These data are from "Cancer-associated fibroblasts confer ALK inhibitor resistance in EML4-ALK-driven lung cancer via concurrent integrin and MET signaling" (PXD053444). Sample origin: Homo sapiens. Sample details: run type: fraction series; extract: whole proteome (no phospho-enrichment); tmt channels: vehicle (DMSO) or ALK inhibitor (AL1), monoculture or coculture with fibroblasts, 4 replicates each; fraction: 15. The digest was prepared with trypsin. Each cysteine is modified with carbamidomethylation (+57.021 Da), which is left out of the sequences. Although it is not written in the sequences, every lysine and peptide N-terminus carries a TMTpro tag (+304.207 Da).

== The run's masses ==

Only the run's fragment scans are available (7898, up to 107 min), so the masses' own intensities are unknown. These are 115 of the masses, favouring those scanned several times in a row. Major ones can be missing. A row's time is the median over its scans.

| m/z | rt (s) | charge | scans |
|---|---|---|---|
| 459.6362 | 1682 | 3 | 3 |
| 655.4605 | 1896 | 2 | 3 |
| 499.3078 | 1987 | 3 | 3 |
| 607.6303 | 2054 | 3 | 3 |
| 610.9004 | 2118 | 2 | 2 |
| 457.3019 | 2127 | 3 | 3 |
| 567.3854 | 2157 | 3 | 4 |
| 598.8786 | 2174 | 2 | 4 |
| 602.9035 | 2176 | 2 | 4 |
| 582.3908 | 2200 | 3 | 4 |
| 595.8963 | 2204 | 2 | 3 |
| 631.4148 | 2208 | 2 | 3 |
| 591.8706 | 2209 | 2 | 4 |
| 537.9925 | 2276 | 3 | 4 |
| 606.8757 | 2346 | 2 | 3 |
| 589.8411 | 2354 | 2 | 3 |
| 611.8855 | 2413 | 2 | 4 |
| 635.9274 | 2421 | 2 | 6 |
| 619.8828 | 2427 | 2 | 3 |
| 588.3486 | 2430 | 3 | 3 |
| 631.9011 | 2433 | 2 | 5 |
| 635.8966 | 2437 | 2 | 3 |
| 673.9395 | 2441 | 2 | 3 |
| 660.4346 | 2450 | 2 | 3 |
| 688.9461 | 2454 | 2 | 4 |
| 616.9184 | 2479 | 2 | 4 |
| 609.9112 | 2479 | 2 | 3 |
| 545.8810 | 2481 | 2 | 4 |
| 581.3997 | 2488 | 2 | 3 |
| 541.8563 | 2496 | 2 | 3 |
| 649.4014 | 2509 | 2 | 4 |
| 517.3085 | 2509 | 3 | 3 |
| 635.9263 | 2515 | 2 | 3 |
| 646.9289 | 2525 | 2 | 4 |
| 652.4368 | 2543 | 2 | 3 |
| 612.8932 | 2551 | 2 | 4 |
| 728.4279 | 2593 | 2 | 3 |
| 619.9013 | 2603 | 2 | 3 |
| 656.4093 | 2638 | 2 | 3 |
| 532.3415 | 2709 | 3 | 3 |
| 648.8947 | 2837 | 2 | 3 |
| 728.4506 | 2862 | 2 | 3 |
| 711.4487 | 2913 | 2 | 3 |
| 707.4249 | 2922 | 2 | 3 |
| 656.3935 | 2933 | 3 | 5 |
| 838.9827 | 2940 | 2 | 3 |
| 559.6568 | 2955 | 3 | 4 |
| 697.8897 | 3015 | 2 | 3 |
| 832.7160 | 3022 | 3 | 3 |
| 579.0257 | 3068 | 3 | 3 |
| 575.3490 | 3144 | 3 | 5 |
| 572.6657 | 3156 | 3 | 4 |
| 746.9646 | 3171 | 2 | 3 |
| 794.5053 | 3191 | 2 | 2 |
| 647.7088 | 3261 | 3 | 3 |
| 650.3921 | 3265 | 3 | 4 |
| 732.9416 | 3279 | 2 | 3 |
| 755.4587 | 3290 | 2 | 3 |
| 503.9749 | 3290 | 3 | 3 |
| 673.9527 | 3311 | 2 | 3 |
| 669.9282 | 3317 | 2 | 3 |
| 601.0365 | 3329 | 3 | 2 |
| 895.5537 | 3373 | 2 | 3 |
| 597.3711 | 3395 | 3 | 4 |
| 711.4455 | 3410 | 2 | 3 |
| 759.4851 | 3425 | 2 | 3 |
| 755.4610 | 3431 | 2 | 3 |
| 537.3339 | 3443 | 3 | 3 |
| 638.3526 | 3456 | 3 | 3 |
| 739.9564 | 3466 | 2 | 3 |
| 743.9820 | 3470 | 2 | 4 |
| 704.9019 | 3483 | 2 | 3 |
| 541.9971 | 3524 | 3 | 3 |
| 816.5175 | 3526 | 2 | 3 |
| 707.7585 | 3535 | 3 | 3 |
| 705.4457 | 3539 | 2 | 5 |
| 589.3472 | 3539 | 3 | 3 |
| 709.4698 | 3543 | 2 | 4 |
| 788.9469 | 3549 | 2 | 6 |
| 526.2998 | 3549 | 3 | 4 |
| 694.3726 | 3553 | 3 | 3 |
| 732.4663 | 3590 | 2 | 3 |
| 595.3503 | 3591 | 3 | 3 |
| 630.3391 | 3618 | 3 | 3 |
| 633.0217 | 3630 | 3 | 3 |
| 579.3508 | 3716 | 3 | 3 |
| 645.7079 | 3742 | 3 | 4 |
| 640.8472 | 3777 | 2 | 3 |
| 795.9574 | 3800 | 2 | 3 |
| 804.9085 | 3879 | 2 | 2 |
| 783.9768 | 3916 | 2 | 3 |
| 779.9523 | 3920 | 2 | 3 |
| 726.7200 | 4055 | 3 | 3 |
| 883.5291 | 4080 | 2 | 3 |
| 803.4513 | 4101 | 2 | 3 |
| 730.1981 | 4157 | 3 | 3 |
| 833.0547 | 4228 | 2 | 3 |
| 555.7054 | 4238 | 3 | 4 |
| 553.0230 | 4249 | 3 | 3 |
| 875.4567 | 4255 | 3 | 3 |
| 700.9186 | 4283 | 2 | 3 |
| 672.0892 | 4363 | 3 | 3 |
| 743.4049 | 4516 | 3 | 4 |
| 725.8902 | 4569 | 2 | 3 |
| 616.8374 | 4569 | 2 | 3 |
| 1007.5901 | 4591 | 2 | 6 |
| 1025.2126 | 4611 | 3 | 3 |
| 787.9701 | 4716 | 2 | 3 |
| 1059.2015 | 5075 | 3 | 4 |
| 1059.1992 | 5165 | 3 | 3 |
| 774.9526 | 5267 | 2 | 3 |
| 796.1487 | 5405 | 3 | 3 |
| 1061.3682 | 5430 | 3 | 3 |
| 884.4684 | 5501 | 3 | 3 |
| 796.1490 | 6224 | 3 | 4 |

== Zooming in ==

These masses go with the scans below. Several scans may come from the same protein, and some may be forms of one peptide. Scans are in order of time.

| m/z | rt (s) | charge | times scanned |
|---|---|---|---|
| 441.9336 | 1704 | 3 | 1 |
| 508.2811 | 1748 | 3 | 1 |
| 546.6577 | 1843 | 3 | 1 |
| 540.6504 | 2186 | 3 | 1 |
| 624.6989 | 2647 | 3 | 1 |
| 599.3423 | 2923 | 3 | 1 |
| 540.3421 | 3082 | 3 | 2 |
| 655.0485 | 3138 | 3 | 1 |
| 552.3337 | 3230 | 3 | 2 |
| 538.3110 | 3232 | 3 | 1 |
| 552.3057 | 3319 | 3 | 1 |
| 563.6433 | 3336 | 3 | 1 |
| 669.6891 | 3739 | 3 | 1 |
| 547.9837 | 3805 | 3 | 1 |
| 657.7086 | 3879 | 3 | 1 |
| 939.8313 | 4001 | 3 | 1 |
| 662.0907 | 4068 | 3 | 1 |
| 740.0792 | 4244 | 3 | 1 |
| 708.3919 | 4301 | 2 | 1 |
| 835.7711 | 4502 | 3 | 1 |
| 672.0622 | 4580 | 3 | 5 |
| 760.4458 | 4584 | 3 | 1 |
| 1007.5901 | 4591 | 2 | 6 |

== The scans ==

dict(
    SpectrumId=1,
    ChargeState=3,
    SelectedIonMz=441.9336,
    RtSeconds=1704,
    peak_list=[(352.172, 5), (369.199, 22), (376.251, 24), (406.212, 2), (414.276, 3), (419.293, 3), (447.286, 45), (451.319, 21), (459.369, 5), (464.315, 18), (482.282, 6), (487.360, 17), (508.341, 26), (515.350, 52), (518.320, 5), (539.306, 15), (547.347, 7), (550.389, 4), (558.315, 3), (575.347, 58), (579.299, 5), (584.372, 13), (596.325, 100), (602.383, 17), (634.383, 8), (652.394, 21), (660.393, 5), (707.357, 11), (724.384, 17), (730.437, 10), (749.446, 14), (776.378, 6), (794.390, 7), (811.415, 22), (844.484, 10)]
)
Candidates:
* AAQPGSGK (99%)
Assigned peaks: 376.251 b1 | 419.293 a2 | 447.286 b2 | 451.319 y1 | 508.341 y2 | 547.347 a3 | 558.315 b3-NH3 | 575.347 b3 | 634.383 y4-H2O | 652.394 y4 | 749.446 y5

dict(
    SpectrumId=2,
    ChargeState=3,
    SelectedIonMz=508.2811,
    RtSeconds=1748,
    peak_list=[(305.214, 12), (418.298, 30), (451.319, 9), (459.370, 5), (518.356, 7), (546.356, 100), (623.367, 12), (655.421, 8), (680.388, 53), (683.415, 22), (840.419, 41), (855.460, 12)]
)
Candidates:
* LQHCGDGK (99%)
Assigned peaks: 305.214 intact tag | 418.298 b1 | 451.319 y1 | 518.356 a2 | 546.356 b2 | 623.367 y3 | 655.421 a3 | 680.388 y4 | 683.415 b3 | 840.419 y5

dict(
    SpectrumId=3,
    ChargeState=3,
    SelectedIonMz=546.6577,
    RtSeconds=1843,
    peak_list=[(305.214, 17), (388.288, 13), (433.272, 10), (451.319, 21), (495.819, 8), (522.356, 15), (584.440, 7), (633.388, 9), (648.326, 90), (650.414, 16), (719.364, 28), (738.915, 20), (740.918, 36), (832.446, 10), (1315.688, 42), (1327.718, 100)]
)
Candidates:
* NNDALRQAK (99%)
Assigned peaks: 305.214 intact tag | 451.319 y1 | 495.819 y6++ | 522.356 y2 | 633.388 y3-NH3 | 648.326 b3 | 650.414 y3 | 719.364 b4 | 832.446 b5

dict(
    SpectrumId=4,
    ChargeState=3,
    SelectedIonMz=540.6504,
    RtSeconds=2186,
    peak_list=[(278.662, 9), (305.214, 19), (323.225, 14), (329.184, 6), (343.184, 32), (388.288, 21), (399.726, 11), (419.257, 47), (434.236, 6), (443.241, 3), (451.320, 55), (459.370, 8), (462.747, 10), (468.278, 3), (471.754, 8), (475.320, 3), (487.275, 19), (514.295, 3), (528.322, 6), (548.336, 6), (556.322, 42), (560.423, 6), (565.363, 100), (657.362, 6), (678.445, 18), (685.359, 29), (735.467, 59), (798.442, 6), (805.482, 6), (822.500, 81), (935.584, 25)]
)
Candidates:
* NHELSGLNK (99%)
Assigned peaks: 278.662 b2++ | 305.214 intact tag | 343.184 b3++ | 399.726 b4++ | 419.257 b1 | 434.236 b5-H2O++ | 443.241 b5++ | 451.320 y1 | 462.747 b6-H2O++ | 471.754 b6++ | 528.322 a2 | 548.336 y2-NH3 | 565.363 y2 | 657.362 a3 | 678.445 y3 | 685.359 b3 | 735.467 y4 | 798.442 b4 | 822.500 y5 | 935.584 y6

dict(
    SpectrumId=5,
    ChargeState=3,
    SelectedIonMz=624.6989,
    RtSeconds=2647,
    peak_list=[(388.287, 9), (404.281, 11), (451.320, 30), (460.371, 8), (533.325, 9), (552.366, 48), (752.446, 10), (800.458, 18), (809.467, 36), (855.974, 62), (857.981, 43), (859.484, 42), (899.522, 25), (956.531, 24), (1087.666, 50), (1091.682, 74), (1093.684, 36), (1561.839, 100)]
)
Candidates:
* VERQVFGEATK (99%)
Assigned peaks: 404.281 b1 | 451.320 y1 | 533.325 b2 | 552.366 y2 | 752.446 y4 | 800.458 b4-NH3 | 809.467 y5 | 899.522 b5-NH3 | 956.531 y6

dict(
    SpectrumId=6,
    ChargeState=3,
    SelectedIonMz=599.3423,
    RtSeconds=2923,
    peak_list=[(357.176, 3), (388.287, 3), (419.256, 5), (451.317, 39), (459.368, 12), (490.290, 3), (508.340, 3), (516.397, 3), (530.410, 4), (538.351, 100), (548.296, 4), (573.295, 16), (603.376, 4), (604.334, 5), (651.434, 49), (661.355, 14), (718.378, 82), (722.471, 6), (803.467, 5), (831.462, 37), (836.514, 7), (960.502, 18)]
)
Candidates:
* NAGGGGLENALSK (99%)
Assigned peaks: 357.176 int(LEN) | 419.256 b1 | 451.317 y1 | 490.290 b2 | 538.351 y2 | 604.334 b4 | 651.434 y3 | 661.355 b5 | 718.378 b6 | 722.471 y4 | 803.467 a7 | 831.462 b7 | 836.514 y5 | 960.502 b8

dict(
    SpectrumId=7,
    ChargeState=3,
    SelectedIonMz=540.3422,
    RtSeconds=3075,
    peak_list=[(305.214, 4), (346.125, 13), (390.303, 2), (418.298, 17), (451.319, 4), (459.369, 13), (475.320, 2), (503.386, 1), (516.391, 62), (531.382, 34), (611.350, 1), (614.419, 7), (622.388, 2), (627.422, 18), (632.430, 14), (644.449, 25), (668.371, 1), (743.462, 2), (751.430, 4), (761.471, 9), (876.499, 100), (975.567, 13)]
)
Candidates: unassigned

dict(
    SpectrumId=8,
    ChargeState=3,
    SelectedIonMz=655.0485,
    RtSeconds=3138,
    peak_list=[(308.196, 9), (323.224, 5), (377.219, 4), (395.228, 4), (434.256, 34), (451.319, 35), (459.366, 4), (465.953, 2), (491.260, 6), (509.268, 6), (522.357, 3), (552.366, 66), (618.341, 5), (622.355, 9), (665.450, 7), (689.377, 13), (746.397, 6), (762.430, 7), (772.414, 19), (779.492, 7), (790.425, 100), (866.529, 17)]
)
Candidates:
* EPSATPPISNLTK (99%)
Assigned peaks: 308.196 int(PPI) | 395.228 int(PPIS) | 434.256 b1 | 451.319 y1 | 509.268 int(PPISN) | 552.366 y2 | 618.341 b3 | 622.355 int(PPISNL) | 665.450 y3 | 689.377 b4 | 762.430 a5 | 772.414 b5-H2O | 779.492 y4 | 790.425 b5 | 866.529 y5

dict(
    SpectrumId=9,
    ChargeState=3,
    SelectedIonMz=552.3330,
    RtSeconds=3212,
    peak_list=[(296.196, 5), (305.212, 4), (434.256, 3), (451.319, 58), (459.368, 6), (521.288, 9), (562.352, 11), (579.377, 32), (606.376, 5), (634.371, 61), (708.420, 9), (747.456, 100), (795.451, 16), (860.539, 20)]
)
Candidates:
* ESLLLSEQK (99%)
Assigned peaks: 305.212 intact tag | 434.256 b1 | 451.319 y1 | 521.288 b2 | 562.352 y2-NH3 | 579.377 y2 | 606.376 a3 | 634.371 b3 | 708.420 y3 | 747.456 b4 | 795.451 y4 | 860.539 b5

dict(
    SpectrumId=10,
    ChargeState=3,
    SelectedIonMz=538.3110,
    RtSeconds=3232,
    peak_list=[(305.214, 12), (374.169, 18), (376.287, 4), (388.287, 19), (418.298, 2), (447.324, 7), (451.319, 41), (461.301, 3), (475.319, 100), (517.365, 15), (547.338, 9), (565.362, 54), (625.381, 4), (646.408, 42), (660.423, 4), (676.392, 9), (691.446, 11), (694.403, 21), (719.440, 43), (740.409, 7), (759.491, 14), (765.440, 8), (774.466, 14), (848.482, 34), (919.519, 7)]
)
Candidates:
* GLPFEAENK (99%)
Assigned peaks: 305.214 intact tag | 374.169 int(PFE) | 447.324 a2 | 451.319 y1 | 475.319 b2 | 565.362 y2 | 676.392 y3-H2O | 691.446 a4 | 694.403 y3 | 719.440 b4 | 765.440 y4 | 848.482 b5 | 919.519 b6

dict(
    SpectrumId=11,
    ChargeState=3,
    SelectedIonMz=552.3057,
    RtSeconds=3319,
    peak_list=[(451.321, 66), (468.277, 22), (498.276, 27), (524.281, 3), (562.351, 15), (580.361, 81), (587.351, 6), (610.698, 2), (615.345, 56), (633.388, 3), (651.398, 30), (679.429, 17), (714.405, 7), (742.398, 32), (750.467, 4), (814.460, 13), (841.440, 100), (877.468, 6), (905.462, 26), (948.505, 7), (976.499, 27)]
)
Candidates:
* YFPEYAEK (99%)
Assigned peaks: 451.321 y1 | 468.277 b1 | 562.351 y2-H2O | 580.361 y2 | 587.351 a2 | 615.345 b2 | 633.388 y3-H2O | 651.398 y3 | 814.460 y4 | 841.440 b4

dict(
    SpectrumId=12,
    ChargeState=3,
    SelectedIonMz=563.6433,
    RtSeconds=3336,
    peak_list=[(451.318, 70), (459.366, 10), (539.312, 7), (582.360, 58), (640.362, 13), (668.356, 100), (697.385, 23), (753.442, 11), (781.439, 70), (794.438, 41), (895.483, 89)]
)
Candidates:
* FSEINPDMK (99%)
Assigned peaks: 451.318 y1 | 539.312 b2 | 582.360 y2 | 640.362 a3 | 668.356 b3 | 697.385 y3 | 753.442 a4 | 781.439 b4 | 794.438 y4 | 895.483 b5

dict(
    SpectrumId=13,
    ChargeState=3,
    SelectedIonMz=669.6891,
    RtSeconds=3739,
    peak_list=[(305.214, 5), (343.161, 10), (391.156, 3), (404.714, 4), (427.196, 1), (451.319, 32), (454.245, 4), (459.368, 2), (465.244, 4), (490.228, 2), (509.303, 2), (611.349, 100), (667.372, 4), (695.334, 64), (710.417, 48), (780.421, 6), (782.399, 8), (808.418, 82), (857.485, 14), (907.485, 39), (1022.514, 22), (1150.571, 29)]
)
Candidates:
* CTEIVDQFVCK (99%)
Assigned peaks: 305.214 intact tag | 343.161 int(VDQ) | 451.319 y1 | 465.244 b1 | 490.228 int(VDQF) | 611.349 y2 | 695.334 b3 | 710.417 y3 | 780.421 a4 | 808.418 b4 | 857.485 y4 | 907.485 b5 | 1022.514 b6 | 1150.571 b7

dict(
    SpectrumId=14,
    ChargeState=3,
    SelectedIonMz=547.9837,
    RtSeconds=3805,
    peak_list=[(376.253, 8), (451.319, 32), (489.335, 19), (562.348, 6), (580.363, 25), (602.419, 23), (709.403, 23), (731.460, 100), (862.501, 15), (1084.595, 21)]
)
Candidates:
* ALLEMAEEK (99%)
Assigned peaks: 376.253 b1 | 451.319 y1 | 489.335 b2 | 562.348 y2-H2O | 580.363 y2 | 602.419 b3 | 709.403 y3 | 731.460 b4 | 862.501 b5

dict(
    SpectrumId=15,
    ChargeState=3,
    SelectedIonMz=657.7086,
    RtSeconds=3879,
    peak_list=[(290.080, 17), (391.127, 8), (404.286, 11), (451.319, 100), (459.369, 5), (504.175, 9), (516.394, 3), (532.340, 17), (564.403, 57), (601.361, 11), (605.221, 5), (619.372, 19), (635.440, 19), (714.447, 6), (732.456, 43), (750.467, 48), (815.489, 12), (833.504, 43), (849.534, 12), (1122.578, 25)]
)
Candidates:
* VQSLTCEVDALK (99%)
Assigned peaks: 290.080 int(CE) | 391.127 int(TCE) | 404.286 b1 | 451.319 y1 | 504.175 int(CEVD) | 532.340 b2 | 564.403 y2 | 601.361 b3-H2O | 619.372 b3 | 635.440 y3 | 714.447 b4-H2O | 732.456 b4 | 750.467 y4 | 815.489 b5-H2O | 833.504 b5 | 849.534 y5 | 1122.578 b7

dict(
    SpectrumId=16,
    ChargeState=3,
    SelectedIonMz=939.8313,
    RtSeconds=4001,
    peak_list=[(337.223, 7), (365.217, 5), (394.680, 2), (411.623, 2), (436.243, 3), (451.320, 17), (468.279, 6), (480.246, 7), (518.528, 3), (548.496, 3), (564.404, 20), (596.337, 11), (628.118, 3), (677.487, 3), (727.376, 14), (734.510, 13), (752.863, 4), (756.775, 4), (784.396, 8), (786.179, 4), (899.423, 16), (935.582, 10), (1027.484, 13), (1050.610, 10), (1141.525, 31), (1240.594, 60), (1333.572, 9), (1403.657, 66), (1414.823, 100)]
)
Candidates:
* YQMGDQNVYPGPIDNSGLLK (99%)
Assigned peaks: 365.217 int(PGPI) | 451.320 y1 | 468.279 b1 | 480.246 int(PGPID) | 564.404 y2 | 596.337 b2 | 677.487 y3 | 727.376 b3 | 734.510 y4 | 784.396 b4 | 899.423 b5 | 935.582 y6 | 1027.484 b6 | 1050.610 y7 | 1141.525 b7 | 1240.594 b8 | 1403.657 b9 | 1414.823 y11

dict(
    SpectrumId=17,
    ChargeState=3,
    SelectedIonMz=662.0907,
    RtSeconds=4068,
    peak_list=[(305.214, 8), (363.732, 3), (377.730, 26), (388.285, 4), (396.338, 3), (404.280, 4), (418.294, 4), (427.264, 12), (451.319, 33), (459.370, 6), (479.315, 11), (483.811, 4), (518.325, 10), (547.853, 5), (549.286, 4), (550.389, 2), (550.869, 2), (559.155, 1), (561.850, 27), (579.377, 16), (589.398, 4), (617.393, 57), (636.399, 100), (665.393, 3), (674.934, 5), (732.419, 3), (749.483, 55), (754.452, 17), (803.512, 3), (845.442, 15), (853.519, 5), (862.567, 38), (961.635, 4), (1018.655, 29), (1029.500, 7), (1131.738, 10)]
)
Candidates:
* VNVHVLGVLLGQK (99%)
Assigned peaks: 305.214 intact tag | 377.730 b4++ | 404.280 b1 | 427.264 b5++ | 451.319 y1 | 483.811 b6++ | 518.325 b2 | 561.850 b8++ | 579.377 y2 | 589.398 a3 | 617.393 b3 | 636.399 y3 | 674.934 b10++ | 749.483 y4 | 754.452 b4 | 853.519 b5 | 862.567 y5 | 961.635 y6 | 1018.655 y7 | 1131.738 y8

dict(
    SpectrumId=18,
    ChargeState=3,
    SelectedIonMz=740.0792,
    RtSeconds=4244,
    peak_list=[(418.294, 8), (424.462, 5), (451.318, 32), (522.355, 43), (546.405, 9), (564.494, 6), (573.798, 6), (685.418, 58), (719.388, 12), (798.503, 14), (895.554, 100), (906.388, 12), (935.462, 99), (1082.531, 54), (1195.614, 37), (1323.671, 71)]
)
Candidates:
* LEGDSEFLQPLYAK (99%)
Assigned peaks: 418.294 b1 | 451.318 y1 | 522.355 y2 | 685.418 y3 | 719.388 b4 | 798.503 y4 | 895.554 y5 | 935.462 b6 | 1082.531 b7 | 1195.614 b8 | 1323.671 b9

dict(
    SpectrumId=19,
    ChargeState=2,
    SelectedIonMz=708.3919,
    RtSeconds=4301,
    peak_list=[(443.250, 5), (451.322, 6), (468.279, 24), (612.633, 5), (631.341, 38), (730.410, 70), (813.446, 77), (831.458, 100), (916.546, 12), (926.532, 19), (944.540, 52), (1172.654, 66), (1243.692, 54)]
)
Candidates:
* YYVTIIDAPG (99%)
Assigned peaks: 443.250 int(TIID) | 468.279 b1 | 631.341 b2 | 730.410 b3 | 813.446 b4-H2O | 831.458 b4 | 916.546 a5 | 926.532 b5-H2O | 944.540 b5 | 1172.654 b7 | 1243.692 b8

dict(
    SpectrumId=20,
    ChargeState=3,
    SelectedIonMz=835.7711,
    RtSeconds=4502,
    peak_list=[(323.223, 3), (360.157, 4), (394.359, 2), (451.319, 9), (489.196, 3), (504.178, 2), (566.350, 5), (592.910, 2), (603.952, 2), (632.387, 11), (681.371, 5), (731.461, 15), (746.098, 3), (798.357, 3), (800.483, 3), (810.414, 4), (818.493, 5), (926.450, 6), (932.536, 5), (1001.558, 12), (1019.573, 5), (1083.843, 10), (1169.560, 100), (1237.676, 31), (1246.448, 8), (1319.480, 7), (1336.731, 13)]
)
Candidates:
* VLDVSNSFAVPFDEDDK (99%)
Assigned peaks: 360.157 int(PFD) | 451.319 y1 | 489.196 int(PFDE) | 566.350 y2 | 632.387 b3 | 681.371 y3 | 731.461 b4 | 800.483 b5-H2O | 810.414 y4 | 818.493 b5 | 932.536 b6 | 1001.558 b7-H2O | 1019.573 b7 | 1169.560 y7 | 1237.676 b9 | 1336.731 b10

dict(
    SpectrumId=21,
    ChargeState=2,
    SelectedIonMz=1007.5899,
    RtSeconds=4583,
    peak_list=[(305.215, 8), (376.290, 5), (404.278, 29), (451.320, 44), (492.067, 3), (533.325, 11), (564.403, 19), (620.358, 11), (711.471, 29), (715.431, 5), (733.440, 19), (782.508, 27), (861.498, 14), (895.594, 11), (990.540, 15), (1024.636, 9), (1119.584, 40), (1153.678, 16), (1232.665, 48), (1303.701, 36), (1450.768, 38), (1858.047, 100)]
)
Candidates:
* VESLQEEIAFLK (99%)
Assigned peaks: 305.215 intact tag | 376.290 a1 | 404.278 b1 | 451.320 y1 | 533.325 b2 | 564.403 y2 | 620.358 b3 | 711.471 y3 | 715.431 b4-H2O | 733.440 b4 | 782.508 y4 | 861.498 b5 | 895.594 y5 | 990.540 b6 | 1024.636 y6 | 1119.584 b7 | 1153.678 y7 | 1232.665 b8 | 1303.701 b9 | 1450.768 b10

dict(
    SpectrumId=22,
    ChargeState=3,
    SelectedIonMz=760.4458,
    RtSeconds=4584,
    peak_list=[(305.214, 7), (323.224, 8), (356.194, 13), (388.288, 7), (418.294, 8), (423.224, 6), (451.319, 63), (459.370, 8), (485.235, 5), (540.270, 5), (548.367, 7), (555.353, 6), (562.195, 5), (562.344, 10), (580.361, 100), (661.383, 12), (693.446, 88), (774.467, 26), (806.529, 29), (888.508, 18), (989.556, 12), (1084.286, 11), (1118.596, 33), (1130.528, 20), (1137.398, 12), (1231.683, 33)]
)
Candidates:
* INEINTEINQLIEK (90%)
Assigned peaks: 305.214 intact tag | 356.194 int(INQ) | 418.294 b1 | 451.319 y1 | 485.235 int(EINQ) | 580.361 y2 | 661.383 b3 | 693.446 y3 | 774.467 b4 | 806.529 y4 | 888.508 b5 | 989.556 b6 | 1118.596 b7 | 1231.683 b8

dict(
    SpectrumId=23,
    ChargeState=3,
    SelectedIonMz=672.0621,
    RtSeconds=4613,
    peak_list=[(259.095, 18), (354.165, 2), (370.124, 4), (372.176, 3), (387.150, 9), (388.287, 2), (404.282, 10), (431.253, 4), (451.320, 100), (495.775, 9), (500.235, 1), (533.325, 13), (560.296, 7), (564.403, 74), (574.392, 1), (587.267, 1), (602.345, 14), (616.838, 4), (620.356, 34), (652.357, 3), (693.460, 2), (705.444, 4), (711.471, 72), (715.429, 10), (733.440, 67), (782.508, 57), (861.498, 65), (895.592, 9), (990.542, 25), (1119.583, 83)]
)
Same neutral mass as scan 21, at another charge. The peaks in common include that scan's b5, b6, b7, y1, y2, y3, y4 and y5.
Candidates:
* VESLQEEIAFLK (99%)
Assigned peaks: 259.095 int(EE) | 354.165 int(EEI-H2O) | 372.176 int(EEI) | 387.150 int(QEE) | 404.282 b1 | 451.320 y1 | 500.235 int(LQEE) | 533.325 b2 | 564.403 y2 | 602.345 b3-H2O | 620.356 b3 | 693.460 y3-H2O | 705.444 a4 | 711.471 y3 | 715.429 b4-H2O | 733.440 b4 | 782.508 y4 | 861.498 b5 | 895.592 y5 | 990.542 b6 | 1119.583 b7

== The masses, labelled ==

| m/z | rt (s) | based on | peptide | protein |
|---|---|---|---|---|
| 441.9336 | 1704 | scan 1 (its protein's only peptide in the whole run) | AAQPGSGK | SSB (rests on one peptide) |
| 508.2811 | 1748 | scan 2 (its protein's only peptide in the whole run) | LQHCGDGK | PSME4 (rests on one peptide) |
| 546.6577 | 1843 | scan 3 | NNDALRQAK | VIM (or a close relative) |
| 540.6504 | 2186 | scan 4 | NHELSGLNK | ZC3HAV1 |
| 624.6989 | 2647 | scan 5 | VERQVFGEATK | CTSD |
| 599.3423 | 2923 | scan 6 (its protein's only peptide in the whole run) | NAGGGGLENALSK | IRGQ (rests on one peptide) |
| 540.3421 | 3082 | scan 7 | unknown | - |
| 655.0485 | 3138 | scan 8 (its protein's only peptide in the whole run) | EPSATPPISNLTK | CLIP1 (rests on one peptide) |
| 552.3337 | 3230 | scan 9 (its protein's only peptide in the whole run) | ESLLLSEQK | CD320 (rests on one peptide) |
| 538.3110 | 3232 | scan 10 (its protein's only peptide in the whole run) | GLPFEAENK | RBM12 (rests on one peptide) |
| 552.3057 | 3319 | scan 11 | YFPEYAEK | NIT2 |
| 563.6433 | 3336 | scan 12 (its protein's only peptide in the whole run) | FSEINPDMK | ADGRE5 (rests on one peptide) |
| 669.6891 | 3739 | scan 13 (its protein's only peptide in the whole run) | CTEIVDQFVCK | WNT5A (rests on one peptide) |
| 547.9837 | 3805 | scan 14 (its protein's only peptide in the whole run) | ALLEMAEEK | TXLNA (rests on one peptide) |
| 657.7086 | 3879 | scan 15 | VQSLTCEVDALK | VIM |
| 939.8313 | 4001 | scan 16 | YQMGDQNVYPGPIDNSGLLK | USP15 |
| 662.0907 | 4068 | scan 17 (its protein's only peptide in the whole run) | VNVHVLGVLLGQK | SKIC3 (rests on one peptide) |
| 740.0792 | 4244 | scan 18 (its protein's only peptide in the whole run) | LEGDSEFLQPLYAK | SGCD (rests on one peptide) |
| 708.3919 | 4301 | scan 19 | YYVTIIDAPG | EEF1A1 (or a close relative) |
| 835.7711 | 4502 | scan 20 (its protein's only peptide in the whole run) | VLDVSNSFAVPFDEDDK | PSMD7 (rests on one peptide) |
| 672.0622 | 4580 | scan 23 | VESLQEEIAFLK | VIM |
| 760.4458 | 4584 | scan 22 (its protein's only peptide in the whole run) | INEINTEINQLIEK | IFT81 (rests on one peptide) |
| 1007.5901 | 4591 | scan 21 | VESLQEEIAFLK | VIM |

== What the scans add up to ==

- Scans 3, 15, 21 and 23: 3 peptides of Vimentin (VIM, P08670). These scans cover residues 224-235, 305-313 and 323-334 of its 466 residues. 1 of the peptides could also come from a close relative.